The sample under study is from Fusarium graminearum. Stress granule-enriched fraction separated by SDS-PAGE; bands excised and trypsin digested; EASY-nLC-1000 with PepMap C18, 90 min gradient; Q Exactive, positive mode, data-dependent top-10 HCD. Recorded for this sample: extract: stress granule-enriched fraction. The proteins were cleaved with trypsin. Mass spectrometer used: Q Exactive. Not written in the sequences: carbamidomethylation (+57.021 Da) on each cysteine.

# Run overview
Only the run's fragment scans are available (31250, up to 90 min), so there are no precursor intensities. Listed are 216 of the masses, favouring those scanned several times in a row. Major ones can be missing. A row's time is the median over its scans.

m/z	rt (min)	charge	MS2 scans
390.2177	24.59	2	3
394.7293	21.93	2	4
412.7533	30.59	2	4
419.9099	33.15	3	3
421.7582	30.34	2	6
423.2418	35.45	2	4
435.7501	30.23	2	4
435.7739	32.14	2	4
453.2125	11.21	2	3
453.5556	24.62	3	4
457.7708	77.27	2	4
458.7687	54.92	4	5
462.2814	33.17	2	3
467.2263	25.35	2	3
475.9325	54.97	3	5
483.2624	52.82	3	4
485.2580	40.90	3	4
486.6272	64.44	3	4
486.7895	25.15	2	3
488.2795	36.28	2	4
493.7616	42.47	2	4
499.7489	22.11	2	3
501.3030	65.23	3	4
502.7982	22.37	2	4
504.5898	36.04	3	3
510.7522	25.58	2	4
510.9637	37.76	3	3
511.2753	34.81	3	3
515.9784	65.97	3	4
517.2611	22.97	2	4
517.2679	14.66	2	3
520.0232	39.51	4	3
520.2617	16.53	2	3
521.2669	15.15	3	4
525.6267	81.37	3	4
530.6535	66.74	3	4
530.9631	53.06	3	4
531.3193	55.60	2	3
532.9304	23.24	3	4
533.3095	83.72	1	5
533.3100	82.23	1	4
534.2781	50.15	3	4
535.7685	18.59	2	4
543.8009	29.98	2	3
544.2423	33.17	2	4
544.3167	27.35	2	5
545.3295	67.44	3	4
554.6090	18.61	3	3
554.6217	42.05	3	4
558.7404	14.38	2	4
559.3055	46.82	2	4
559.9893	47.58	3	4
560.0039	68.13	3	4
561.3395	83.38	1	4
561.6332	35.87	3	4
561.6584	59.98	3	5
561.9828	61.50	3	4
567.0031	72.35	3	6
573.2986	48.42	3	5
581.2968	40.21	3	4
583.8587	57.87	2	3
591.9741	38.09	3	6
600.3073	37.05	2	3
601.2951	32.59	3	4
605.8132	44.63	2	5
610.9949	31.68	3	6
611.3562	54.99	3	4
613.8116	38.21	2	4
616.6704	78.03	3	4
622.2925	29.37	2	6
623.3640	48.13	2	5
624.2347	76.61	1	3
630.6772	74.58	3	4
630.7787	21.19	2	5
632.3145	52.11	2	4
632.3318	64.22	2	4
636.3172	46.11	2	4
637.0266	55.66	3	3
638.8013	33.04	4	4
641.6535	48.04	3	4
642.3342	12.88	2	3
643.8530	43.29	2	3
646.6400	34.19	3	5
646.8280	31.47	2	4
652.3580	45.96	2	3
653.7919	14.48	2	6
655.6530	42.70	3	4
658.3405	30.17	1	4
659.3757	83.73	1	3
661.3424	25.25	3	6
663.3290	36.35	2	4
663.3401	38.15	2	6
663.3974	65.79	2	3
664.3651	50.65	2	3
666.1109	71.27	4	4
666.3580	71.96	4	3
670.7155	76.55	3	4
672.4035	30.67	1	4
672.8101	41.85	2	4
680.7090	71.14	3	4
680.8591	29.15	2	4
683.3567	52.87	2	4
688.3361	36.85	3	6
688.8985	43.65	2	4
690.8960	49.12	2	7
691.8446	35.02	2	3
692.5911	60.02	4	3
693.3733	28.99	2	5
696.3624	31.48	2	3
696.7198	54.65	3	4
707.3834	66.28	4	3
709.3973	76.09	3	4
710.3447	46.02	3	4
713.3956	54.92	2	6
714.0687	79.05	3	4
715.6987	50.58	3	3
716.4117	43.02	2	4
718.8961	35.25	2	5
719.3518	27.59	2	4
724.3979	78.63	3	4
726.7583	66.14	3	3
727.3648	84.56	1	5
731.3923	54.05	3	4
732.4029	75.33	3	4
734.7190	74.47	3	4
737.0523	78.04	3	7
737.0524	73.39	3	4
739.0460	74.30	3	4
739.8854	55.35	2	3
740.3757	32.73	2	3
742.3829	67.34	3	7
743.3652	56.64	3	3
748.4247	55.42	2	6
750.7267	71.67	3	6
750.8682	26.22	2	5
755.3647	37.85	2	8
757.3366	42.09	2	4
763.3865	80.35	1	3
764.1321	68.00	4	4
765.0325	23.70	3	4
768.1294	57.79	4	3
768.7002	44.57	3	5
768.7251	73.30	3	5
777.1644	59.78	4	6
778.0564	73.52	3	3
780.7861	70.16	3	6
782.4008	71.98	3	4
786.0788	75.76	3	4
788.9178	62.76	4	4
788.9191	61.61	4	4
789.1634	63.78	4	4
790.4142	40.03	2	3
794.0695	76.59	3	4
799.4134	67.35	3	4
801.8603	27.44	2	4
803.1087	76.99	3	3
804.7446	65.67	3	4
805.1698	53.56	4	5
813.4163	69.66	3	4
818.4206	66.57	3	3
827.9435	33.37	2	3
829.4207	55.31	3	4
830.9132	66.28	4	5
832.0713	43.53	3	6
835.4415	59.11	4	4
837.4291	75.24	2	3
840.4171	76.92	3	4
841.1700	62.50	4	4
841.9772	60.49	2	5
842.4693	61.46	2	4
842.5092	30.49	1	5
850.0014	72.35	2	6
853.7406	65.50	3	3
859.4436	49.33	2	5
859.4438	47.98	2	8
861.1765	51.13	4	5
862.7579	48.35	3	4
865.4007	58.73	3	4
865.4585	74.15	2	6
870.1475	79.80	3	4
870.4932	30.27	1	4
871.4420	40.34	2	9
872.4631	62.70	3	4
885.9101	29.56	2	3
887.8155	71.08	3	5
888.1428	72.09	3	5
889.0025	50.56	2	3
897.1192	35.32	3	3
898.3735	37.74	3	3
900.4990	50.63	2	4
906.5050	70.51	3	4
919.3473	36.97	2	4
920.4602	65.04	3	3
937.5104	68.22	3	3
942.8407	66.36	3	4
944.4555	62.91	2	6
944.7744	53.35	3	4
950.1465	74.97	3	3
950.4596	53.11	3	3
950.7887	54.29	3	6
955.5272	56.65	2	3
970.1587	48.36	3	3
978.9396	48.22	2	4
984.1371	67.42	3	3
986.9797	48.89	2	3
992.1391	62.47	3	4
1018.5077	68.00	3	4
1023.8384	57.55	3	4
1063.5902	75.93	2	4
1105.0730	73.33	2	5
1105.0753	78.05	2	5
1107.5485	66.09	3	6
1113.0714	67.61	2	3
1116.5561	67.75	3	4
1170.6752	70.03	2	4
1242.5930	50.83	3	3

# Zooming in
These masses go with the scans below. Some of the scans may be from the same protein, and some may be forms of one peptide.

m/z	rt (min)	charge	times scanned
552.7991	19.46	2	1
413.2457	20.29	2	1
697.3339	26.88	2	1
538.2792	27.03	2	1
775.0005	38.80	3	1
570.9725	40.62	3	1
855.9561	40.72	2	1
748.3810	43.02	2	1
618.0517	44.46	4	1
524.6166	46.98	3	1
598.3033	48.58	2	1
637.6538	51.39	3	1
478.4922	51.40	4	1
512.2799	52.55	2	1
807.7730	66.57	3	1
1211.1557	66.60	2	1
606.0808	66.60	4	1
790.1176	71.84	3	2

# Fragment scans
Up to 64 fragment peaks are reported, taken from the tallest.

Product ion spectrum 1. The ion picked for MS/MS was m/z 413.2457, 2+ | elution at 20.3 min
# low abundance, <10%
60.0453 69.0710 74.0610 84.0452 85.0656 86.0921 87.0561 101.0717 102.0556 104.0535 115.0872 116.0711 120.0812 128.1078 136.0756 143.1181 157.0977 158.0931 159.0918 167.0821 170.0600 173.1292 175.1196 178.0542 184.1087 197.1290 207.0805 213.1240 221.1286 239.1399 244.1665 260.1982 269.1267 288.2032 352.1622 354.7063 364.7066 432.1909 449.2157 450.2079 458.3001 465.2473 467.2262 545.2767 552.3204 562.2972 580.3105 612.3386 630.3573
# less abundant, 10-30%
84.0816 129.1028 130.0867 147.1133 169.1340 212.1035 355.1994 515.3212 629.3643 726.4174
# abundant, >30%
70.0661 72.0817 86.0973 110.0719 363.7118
ID: VPNGPTIK 99%
Fragment assignments: y1 147.11, y2 260.20, y4 458.30, y5 515.32, y6 629.36, y7 726.42, y7^2 363.71, b2 197.13, b5 465.25, y1-H2O 129.10, y1-NH3 130.09, y6-NH3 612.34, y7-H2O^2 354.71, y7-NH3^2 355.20, a2 169.13, PN-CO internal 184.11, PN internal 212.10, PNG internal 269.13, PNGPT internal 467.23, PNGPTI internal 580.31, imm. P 70.07, imm. V 72.08, imm. T 74.06, imm. K-NH3 84.08, imm. L/I 86.10, imm. N 87.06

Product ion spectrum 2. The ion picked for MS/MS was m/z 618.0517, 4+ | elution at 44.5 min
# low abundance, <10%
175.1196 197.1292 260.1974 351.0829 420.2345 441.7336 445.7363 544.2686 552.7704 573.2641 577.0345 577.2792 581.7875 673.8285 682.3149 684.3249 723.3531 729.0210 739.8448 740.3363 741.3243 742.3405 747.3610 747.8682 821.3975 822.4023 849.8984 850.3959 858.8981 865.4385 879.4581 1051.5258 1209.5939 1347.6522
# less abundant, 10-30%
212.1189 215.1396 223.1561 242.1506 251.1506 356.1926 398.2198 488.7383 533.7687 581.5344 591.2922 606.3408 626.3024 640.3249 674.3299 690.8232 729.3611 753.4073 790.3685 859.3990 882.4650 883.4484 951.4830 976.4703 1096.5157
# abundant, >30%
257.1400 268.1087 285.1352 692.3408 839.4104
ID: FHLQNLHTMEELHFTGNCLK 99%
Fragment assignments: y2 260.20, y5 591.29, y6 692.34, y7 839.41, y8 976.47, y8^2 488.74, y11 1347.65, y11^2 674.33, y12^2 739.84, y13^2 790.37, y14^2 858.90, y18^3 729.02, b2 285.14, b3 398.22, b5 640.32, b6 753.41, b7^2 445.74, b10^2 626.30, b11^2 690.82, b12^2 747.36, b13^3 544.27, y7-H2O 821.40, y14-H2O^2 849.90, b9-H2O^2 552.77, b11-NH3^2 682.31, a2 257.14, HL-CO internal 223.16, LQ internal 242.15, HL internal 251.15, LQN internal 356.19, y18^3 13C 729.36, b12^2 13C 747.87, y14-H2O^2 13C 850.40, y14^2 13C 859.40

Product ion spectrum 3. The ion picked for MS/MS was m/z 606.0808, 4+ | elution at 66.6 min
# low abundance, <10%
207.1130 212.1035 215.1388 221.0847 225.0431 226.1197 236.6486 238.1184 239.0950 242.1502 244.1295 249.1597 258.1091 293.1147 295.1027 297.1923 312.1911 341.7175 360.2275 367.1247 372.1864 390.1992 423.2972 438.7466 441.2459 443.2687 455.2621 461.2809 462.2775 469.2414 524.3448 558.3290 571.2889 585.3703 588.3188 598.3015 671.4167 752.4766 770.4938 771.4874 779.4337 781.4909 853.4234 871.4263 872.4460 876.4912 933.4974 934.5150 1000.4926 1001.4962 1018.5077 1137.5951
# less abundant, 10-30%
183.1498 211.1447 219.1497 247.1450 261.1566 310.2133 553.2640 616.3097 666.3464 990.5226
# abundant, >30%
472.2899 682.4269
ID: FVLTPIVIQEGSFGGPIIYENK 99%
Fragment assignments: y2 261.16, y3 390.20, y4 553.26, y5 666.35, y6 779.43, y7 876.49, y7^2 438.75, y8 933.50, y9 990.52, y10 1137.60, b2 247.15, b3 360.23, b4 461.28, b5 558.33, b6 671.42, b7 770.49, y2-NH3 244.13, y3-H2O 372.19, b4-H2O 443.27, b7-H2O 752.48, a2 219.15, GGP internal 212.10, PIV internal 310.21, LTP internal 312.19, PIVI internal 423.30

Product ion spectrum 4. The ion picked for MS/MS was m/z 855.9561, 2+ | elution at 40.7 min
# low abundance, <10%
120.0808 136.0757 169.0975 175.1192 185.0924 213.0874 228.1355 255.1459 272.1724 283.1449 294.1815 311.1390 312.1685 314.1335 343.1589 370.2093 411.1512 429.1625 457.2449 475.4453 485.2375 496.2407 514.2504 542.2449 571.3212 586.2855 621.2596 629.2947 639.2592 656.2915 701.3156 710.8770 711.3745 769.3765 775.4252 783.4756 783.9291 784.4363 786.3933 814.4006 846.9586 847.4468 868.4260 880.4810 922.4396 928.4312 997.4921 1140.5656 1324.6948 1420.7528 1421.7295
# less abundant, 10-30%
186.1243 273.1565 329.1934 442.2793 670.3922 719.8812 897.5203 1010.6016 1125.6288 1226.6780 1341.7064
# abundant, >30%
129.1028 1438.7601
ID: SGKPDTDINLVEIGPR 99%
Fragment assignments: y1 175.12, y2 272.17, y3 329.19, y4 442.28, y5 571.32, y6 670.39, y7 783.48, y8 897.52, y9 1010.60, y10 1125.63, y11 1226.68, y12 1341.71, y13 1438.76, y13^2 719.88, y14^2 783.93, b3 273.16, b4 370.21, b5 485.24, b6 586.29, b7 701.32, b8 814.40, b9 928.43, y3-NH3 312.17, y13-H2O 1420.75, y13-H2O^2 710.88, b3-H2O 255.15, b14-H2O 1421.73, b14-H2O^2 711.37, a5 457.24, parent-H2O^2 846.96, parent-NH3^2 847.45, PD-CO internal 185.09, GK internal 186.12, PD internal 213.09, IN internal 228.14, PDT internal 314.13, PDTD internal 429.16, PDTDI internal 542.24, PDTDIN internal 656.29, y14^2 13C 784.44

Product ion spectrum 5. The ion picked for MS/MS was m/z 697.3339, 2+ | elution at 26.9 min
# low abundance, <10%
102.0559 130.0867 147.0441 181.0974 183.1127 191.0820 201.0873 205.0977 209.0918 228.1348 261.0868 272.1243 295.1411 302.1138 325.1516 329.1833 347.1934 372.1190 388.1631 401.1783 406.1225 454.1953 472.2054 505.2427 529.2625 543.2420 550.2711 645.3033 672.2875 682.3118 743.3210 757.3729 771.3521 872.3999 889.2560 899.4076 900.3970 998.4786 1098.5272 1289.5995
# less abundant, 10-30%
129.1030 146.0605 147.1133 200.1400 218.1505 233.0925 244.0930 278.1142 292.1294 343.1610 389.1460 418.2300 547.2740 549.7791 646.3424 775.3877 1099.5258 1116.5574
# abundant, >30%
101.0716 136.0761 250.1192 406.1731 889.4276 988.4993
ID: NYQVNEVEAEAK 99%
Fragment assignments: y1 147.11, y2 218.15, y3 347.19, y4 418.23, y5 547.27, y6 646.34, y7 775.39, y8 889.43, y9 988.50, y10 1116.56, b2 278.11, b3 406.17, b4 505.24, y1-H2O 129.10, y1-NH3 130.09, y2-H2O 200.14, y3-H2O 329.18, y5-H2O 529.26, y7-H2O 757.37, y8-NH3 872.40, y10-NH3 1099.53, y10-H2O^2 549.78, y10-NH3^2 550.27, b2-NH3 261.09, b3-H2O 388.16, b3-NH3 389.15, a2 250.12, EA internal 201.09, QV internal 228.13, NE internal 244.09, AEA internal 272.12, YQ internal 292.13, VNE-H2O internal 325.15, VNE internal 343.16, NEVE internal 472.21, imm. Q 101.07, imm. E 102.06, imm. Y 136.08

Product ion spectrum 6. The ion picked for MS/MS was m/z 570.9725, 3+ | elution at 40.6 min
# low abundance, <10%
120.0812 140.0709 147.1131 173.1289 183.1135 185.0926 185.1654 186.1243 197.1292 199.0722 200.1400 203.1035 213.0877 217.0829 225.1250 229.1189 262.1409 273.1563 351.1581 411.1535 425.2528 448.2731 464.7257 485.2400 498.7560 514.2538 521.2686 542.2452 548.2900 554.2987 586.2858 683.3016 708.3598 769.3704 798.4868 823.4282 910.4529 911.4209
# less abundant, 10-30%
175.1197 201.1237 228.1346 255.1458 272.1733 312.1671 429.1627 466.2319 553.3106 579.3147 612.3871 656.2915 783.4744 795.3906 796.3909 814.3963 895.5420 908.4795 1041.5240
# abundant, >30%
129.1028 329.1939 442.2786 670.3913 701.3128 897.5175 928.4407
The same neutral mass as scan 4, at another charge and at about the same time. Shared peaks include that scan's b9, y1, y2, y3, y4, y6, y7 and y8.
ID: SGKPDTDINLVEIGPR 99%
Fragment assignments: y1 175.12, y2 272.17, y3 329.19, y4 442.28, y6 670.39, y7 783.47, y8 897.52, b3 273.16, b5 485.24, b6 586.29, b7 701.31, b7^2 351.16, b8 814.40, b9 928.44, b9^2 464.73, b10 1041.52, b10^2 521.27, y3-NH3 312.17, y4-NH3 425.25, y5-H2O 553.31, y5-NH3 554.30, b3-H2O 255.15, b7-H2O 683.30, b8-H2O 796.39, b9-NH3 911.42, PD-CO internal 185.09, GK internal 186.12, DT-H2O internal 199.07, IN-CO internal 200.14, DI-CO internal 201.12, PD internal 213.09, DT internal 217.08, IN internal 228.13, DI internal 229.12, PDTD internal 429.16, PDTDI internal 542.25, PDTDIN internal 656.29

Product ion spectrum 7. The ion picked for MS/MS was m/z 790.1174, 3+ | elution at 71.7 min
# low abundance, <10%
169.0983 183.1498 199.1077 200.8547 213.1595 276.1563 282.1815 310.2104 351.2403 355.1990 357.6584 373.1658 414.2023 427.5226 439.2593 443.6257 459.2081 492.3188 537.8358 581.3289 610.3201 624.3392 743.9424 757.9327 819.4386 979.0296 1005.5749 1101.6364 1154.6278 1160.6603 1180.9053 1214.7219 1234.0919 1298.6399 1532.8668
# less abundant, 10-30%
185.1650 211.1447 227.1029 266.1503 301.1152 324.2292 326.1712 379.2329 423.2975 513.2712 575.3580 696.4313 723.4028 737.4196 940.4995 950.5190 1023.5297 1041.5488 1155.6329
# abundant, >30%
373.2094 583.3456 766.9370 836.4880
ID: no reliable match

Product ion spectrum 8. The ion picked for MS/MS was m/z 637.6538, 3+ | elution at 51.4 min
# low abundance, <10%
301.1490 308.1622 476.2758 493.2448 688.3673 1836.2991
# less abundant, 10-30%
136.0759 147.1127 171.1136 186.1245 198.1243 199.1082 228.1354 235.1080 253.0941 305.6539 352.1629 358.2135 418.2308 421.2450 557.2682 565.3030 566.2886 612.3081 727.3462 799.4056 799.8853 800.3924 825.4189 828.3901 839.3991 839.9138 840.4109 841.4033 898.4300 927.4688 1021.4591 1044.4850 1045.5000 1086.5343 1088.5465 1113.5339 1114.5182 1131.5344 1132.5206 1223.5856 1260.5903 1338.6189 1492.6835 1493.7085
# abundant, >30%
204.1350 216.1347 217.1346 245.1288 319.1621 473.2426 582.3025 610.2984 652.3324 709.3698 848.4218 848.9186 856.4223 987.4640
ID: SKPFIDHVMGFSFVDGK 99%
Fragment assignments: y1 147.11, y2 204.14, y3 319.16, y4 418.23, y5 565.30, y6 652.33, y7 799.41, y8 856.42, y9 987.46, y10 1086.53, y11 1223.59, y11^2 612.31, y12 1338.62, y14^2 799.89, y15^2 848.42, b2 216.13, b6 688.37, b7 825.42, b13 1493.71, y2-H2O 186.12, y3-H2O 301.15, y8-NH3 839.40, y15-NH3^2 839.91, b2-H2O 198.12, b2-NH3 199.11, PF-CO internal 217.13, FS internal 235.11, PF internal 245.13, DH internal 253.09, DHV internal 352.16, PFI internal 358.21, PFID internal 473.24, PFIDH internal 610.30, PFIDHV internal 709.37, y15-NH3^2 13C 840.41

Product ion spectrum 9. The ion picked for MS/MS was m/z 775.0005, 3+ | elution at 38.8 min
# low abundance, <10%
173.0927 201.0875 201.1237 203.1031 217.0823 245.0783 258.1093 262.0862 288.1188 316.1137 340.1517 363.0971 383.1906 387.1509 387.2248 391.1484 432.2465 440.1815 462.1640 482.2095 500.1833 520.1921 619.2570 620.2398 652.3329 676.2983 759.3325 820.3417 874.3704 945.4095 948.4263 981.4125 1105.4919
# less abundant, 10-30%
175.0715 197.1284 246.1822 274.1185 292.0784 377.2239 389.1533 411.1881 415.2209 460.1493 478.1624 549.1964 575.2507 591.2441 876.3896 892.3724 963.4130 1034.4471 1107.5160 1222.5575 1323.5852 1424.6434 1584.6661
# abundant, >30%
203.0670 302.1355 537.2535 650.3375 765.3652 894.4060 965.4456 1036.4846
ID: no peptide assigned

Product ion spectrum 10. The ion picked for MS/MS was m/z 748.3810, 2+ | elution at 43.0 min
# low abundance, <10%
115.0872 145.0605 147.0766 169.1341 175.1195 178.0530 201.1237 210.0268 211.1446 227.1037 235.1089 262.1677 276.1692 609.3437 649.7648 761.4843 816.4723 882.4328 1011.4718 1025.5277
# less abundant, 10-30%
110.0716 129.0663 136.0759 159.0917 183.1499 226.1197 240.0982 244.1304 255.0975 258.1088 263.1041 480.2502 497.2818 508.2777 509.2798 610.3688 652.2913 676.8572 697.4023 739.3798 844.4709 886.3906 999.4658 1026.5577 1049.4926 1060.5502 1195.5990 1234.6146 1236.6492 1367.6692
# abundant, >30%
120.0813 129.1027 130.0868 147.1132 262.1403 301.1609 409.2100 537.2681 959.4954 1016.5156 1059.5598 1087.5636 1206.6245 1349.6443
ID: GSRPVLSFDGAFDK 99%
Fragment assignments: y1 147.11, y2 262.14, y3 409.21, y4 480.25, y5 537.27, y6 652.29, y8 886.39, y9 999.47, y11 1195.60, b2 145.06, b3 301.16, b5 497.28, b6 610.37, b7 697.40, b8 844.47, b9 959.50, b10 1016.52, b11 1087.56, b12 1234.61, b13 1349.64, y1-H2O 129.10, y1-NH3 130.09, y2-H2O 244.13, a8 816.47, a11 1059.56, a12 1206.62, parent-H2O^2 739.38, GA internal 129.07, LS internal 201.12, SF internal 235.11, FD internal 263.10, imm. F 120.08

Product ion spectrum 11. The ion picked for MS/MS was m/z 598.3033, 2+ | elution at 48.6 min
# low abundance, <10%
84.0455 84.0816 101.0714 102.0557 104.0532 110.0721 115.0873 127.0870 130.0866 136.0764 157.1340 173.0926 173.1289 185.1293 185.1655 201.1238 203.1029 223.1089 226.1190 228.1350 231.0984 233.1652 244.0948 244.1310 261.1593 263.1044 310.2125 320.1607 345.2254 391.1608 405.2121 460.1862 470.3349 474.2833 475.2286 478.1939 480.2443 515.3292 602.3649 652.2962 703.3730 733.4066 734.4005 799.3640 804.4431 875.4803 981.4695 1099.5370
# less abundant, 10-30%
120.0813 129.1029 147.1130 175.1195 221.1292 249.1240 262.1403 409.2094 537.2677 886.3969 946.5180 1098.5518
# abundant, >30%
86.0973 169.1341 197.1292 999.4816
Compared with scan 10, the neutral mass is about 300.16 Da lighter. The peaks in common include scan 10's y1, y2, y3, y4, y5, y6, y8 and y9. Shifted by that mass: scan 10's b5 to 197.13 (b2 here), b6 to 310.21 (b3 here).
ID: PVLSFDGAFDK 99%
Fragment assignments: y1 147.11, y2 262.14, y3 409.21, y4 480.24, y5 537.27, y6 652.30, y7 799.36, y8 886.40, y9 999.48, y10 1098.55, b2 197.13, b3 310.21, y1-H2O 129.10, y1-NH3 130.09, y2-H2O 244.13, y9-H2O 981.47, a2 169.13, LS-CO internal 173.13, LS internal 201.12, DGA internal 244.09, FD internal 263.10, FDGA internal 391.16, imm. K-NH3 84.08, imm. L/I 86.10, imm. F 120.08

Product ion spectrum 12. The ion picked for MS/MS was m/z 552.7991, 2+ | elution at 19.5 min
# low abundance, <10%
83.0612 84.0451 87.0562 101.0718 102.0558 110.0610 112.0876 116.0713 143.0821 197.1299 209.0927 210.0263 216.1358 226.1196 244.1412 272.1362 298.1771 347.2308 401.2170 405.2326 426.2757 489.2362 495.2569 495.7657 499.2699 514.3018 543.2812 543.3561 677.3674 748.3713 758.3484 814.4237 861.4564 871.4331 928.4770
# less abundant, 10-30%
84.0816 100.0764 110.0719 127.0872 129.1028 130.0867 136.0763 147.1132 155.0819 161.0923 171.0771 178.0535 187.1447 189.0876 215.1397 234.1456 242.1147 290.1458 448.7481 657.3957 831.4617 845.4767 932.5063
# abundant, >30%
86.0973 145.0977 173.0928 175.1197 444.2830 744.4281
ID: ATSTSNVPLSK 99%
Fragment assignments: y1 147.11, y2 234.15, y3 347.23, y4 444.28, y5 543.36, y6 657.40, y7 744.43, y8 845.48, y9 932.51, b2 173.09, y1-H2O 129.10, y1-NH3 130.09, y2-H2O 216.14, y4-H2O 426.28, b2-H2O 155.08, b3-H2O 242.11, a2 145.10, TS-CO internal 161.09, TS-H2O internal 171.08, TS internal 189.09, VP internal 197.13, PLS internal 298.18, imm. K-NH3 84.08, imm. L/I 86.10, imm. N 87.06

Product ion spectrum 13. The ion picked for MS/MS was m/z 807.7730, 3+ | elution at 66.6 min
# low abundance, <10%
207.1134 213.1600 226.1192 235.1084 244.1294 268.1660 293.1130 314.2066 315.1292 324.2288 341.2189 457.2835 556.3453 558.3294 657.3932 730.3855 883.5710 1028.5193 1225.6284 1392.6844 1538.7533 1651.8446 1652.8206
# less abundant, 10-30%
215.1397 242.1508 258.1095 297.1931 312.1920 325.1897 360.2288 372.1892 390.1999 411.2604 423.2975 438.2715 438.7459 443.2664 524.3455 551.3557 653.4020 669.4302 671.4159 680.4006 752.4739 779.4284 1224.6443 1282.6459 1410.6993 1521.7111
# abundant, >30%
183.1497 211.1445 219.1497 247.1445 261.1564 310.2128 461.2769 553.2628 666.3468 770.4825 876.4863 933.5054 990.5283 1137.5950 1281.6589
The same neutral mass as scan 3, in a different charge state and at about the same time. Recurring here: that scan's y4, y5, y6, y7, y7^2, y8, y9 and y10.
ID: FVLTPIVIQEGSFGGPIIYENK 99%
Fragment assignments: y2 261.16, y3 390.20, y4 553.26, y5 666.35, y6 779.43, y7 876.49, y7^2 438.75, y8 933.51, y9 990.53, y10 1137.60, y12 1281.66, y13 1410.70, y14 1538.75, y15 1651.84, b2 247.14, b3 360.23, b4 461.28, b5 558.33, b6 671.42, b7 770.48, b8 883.57, y2-NH3 244.13, y3-H2O 372.19, y13-H2O 1392.68, b4-H2O 443.27, b6-H2O 653.40, b7-H2O 752.47, a2 219.15, PI-CO internal 183.15, SF-CO internal 207.11, PI internal 211.14, VL internal 213.16, LT internal 215.14, SF internal 235.11, IQ internal 242.15, QE internal 258.11, GPI internal 268.17, YE internal 293.11, PIV internal 310.21, LTP internal 312.19, VLT internal 314.21, QEG internal 315.13, PII internal 324.23, GGPI internal 325.19, VIQ internal 341.22, VLTP internal 411.26, PIVI internal 423.30, PIVIQ internal 551.36, PIVIQE internal 680.40

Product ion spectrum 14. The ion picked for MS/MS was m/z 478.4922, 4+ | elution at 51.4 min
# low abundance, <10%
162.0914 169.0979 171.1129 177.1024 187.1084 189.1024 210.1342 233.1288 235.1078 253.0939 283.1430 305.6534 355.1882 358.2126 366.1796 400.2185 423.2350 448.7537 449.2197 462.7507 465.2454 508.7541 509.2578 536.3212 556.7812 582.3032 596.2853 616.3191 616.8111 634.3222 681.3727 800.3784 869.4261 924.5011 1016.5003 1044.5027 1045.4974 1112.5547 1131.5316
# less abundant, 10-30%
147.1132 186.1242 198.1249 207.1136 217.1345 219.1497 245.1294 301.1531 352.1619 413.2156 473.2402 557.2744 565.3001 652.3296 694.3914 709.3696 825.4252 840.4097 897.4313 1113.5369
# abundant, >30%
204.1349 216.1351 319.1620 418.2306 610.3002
The same neutral mass as scan 8, in a different charge state and at about the same time. The peaks in common include scan 8's b2, b7, y1, y2, y3, y4, y5 and y6.
ID: SKPFIDHVMGFSFVDGK 99%
Fragment assignments: y1 147.11, y2 204.13, y3 319.16, y4 418.23, y5 565.30, y6 652.33, b2 216.14, b7 825.43, b7^2 413.22, b8 924.50, b8^2 462.75, b10 1112.55, b10^2 556.78, y2-H2O 186.12, y2-NH3 187.11, y3-H2O 301.15, y4-H2O 400.22, y6-H2O 634.32, b2-H2O 198.12, FS-CO internal 207.11, PF-CO internal 217.13, FS internal 235.11, PF internal 245.13, DH internal 253.09, DHV internal 352.16, PFI internal 358.21, IDH internal 366.18, IDHV internal 465.25, PFID internal 473.24, PFIDH internal 610.30, PFIDHV internal 709.37

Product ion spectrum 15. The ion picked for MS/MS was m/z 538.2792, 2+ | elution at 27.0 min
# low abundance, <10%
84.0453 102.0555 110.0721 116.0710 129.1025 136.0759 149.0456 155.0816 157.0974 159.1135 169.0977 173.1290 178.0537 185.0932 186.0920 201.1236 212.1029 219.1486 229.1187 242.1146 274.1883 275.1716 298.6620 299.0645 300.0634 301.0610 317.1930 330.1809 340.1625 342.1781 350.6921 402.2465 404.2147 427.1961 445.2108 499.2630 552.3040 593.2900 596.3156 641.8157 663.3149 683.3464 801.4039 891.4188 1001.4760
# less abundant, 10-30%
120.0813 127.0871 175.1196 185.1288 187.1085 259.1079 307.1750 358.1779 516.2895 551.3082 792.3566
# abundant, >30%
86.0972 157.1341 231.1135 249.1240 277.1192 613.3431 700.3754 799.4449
ID: EFVSPNQVR 99%
Fragment assignments: y1 175.12, y2 274.19, y3 402.25, y4 516.29, y5 613.34, y5^2 307.18, y6 700.38, y6^2 350.69, y7 799.44, b2 277.12, y4-NH3 499.26, y5-NH3 596.32, y5-NH3^2 298.66, y6-NH3 683.35, y6-NH3^2 342.18, b2-H2O 259.11, b3-H2O 358.18, b4-H2O 445.21, a1 102.06, a2 249.12, SP-CO internal 157.10, VS-CO internal 159.11, VS-H2O internal 169.10, SP internal 185.09, VS internal 187.11, PN internal 212.10, PNQ internal 340.16, SPNQ internal 427.20, imm. E-H2O 84.05, imm. F 120.08

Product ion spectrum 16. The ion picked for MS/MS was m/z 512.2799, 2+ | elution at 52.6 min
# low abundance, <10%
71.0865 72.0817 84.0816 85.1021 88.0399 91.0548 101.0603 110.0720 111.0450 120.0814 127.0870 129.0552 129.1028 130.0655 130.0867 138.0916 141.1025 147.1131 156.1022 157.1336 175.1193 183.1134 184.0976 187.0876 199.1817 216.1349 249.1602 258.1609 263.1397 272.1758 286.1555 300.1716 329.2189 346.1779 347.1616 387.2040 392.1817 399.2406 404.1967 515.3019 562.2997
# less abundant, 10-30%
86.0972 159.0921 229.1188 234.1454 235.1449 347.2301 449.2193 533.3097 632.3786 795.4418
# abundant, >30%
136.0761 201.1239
ID: DLYVWLSK 99%
Fragment assignments: y1 147.11, y2 234.15, y3 347.23, y4 533.31, y5 632.38, y6 795.44, b2 229.12, b3 392.18, y1-H2O 129.10, y1-NH3 130.09, y2-H2O 216.13, y3-H2O 329.22, y4-H2O 515.30, a1 88.04, a2 201.12, YV-CO internal 235.14, VW-CO internal 258.16, YV internal 263.14, WL-CO internal 272.18, VW internal 286.16, WL internal 300.17, WLS internal 387.20, VWL internal 399.24, YVW internal 449.22, LYVW internal 562.30, imm. V 72.08, imm. K-NH3 84.08, imm. L/I 86.10, imm. Y 136.08, imm. W 159.09

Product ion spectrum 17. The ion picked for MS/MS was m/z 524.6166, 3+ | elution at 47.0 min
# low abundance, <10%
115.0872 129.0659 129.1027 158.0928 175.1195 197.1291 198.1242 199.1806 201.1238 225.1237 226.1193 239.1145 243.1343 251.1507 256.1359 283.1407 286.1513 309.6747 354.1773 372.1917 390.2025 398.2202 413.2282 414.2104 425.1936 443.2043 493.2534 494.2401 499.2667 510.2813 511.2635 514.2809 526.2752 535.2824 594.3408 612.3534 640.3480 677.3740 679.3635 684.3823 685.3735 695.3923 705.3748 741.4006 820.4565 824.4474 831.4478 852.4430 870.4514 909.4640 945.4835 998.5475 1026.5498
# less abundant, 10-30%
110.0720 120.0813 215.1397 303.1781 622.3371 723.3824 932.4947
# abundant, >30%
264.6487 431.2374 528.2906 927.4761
ID: ELFLHTFGVPQGAR 99%
Fragment assignments: y1 175.12, y3 303.18, y4 431.24, y5 528.29, y5^2 264.65, y7 684.38, y8 831.45, y9 932.49, y10^2 535.28, b2 243.13, b3 390.20, b5 640.35, b6 741.40, b8 945.48, y1-NH3 158.09, y3-NH3 286.15, y4-H2O 413.23, y4-NH3 414.21, y5-NH3 511.26, y5-NH3^2 256.14, y10-H2O^2 526.28, b2-H2O 225.12, b3-H2O 372.19, b5-H2O 622.34, b6-H2O 723.38, b7-H2O 870.45, b8-H2O 927.48, b9-H2O 1026.55, a2 215.14, a5 612.35, GA internal 129.07, VP internal 197.13, PQ-CO internal 198.12, PQ internal 226.12, HT internal 239.11, LH internal 251.15, PQG internal 283.14, PQGA internal 354.18, FLH internal 398.22, HTFG internal 443.20, FLHT internal 499.27, imm. H 110.07, imm. F 120.08

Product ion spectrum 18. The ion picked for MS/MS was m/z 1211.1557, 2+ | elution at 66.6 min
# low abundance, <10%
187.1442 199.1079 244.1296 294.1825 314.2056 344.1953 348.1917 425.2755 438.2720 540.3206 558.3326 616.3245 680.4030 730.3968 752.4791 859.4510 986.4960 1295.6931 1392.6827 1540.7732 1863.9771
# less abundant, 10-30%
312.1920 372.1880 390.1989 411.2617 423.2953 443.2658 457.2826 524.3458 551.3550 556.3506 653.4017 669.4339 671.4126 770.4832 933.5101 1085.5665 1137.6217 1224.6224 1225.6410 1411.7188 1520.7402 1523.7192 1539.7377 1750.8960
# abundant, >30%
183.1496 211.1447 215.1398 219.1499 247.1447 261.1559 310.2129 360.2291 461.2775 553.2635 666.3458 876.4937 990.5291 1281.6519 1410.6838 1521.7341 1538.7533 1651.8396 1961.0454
The same neutral mass as scan 13, in a different charge state and at about the same time. The peaks in common include scan 13's y5, y7, y8, y9, y12, y13, y14 and y15.
ID: FVLTPIVIQEGSFGGPIIYENK 99%
Fragment assignments: y2 261.16, y3 390.20, y4 553.26, y5 666.35, y7 876.49, y8 933.51, y9 990.53, y11 1224.62, y12 1281.65, y13 1410.68, y14 1538.75, y15 1651.84, y16 1750.90, y17 1863.98, y18 1961.05, y21^2 1137.62, b2 247.14, b3 360.23, b4 461.28, b5 558.33, b6 671.41, b7 770.48, y2-NH3 244.13, y3-H2O 372.19, y7-NH3 859.45, y13-H2O 1392.68, y14-H2O 1520.74, y14-NH3 1521.73, b4-H2O 443.27, b5-H2O 540.32, b6-H2O 653.40, b7-H2O 752.48, a2 219.15, PI-CO internal 183.15, LT-CO internal 187.14, TP internal 199.11, PI internal 211.14, LT internal 215.14, LTP-H2O internal 294.18, PIV internal 310.21, LTP internal 312.19, VLT internal 314.21, VLTP internal 411.26, PIVI internal 423.30, LTPI internal 425.28, PIVIQ internal 551.36, PIVIQE internal 680.40

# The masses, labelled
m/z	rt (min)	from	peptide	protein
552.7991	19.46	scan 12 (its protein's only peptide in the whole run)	ATSTSNVPLSK	Chromo domain-containing protein (A0A4E9ENP4) (rests on one peptide)
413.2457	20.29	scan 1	VPNGPTIK	Brix domain-containing protein (A0A4U9EJ94)
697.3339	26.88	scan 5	NYQVNEVEAEAK	Brix domain-containing protein (A0A4U9EJ94)
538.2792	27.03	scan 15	EFVSPNQVR	Brix domain-containing protein (A0A4U9EJ94)
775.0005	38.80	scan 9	unlabelled	-
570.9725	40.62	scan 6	SGKPDTDINLVEIGPR	Brix domain-containing protein (A0A4U9EJ94)
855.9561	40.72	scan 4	SGKPDTDINLVEIGPR	Brix domain-containing protein (A0A4U9EJ94)
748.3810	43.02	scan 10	GSRPVLSFDGAFDK	Brix domain-containing protein (A0A4U9EJ94)
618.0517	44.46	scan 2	FHLQNLHTMEELHFTGNCLK	Brix domain-containing protein (A0A4U9EJ94)
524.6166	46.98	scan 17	ELFLHTFGVPQGAR	Brix domain-containing protein (A0A4U9EJ94)
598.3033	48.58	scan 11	PVLSFDGAFDK	Brix domain-containing protein (A0A4U9EJ94)
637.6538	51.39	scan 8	SKPFIDHVMGFSFVDGK	Brix domain-containing protein (A0A4U9EJ94)
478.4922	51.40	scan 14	SKPFIDHVMGFSFVDGK	Brix domain-containing protein (A0A4U9EJ94)
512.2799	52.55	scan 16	DLYVWLSK	Brix domain-containing protein (A0A4U9EJ94)
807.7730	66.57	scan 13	FVLTPIVIQEGSFGGPIIYENK	Brix domain-containing protein (A0A4U9EJ94)
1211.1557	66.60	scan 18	FVLTPIVIQEGSFGGPIIYENK	Brix domain-containing protein (A0A4U9EJ94)
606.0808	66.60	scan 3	FVLTPIVIQEGSFGGPIIYENK	Brix domain-containing protein (A0A4U9EJ94)
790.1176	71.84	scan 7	unlabelled	-

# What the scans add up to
- Scans 1, 2, 3, 4, 5, 6, 8, 10, 11, 13, 14, 15, 16, 17 and 18: 11 peptides of Brix domain-containing protein (FUG_LOCUS72809, A0A4U9EJ94, Gibberella zeae). These scans cover residues 93-142, 151-164, 166-182, 187-198 and 213-259 of its 309 residues.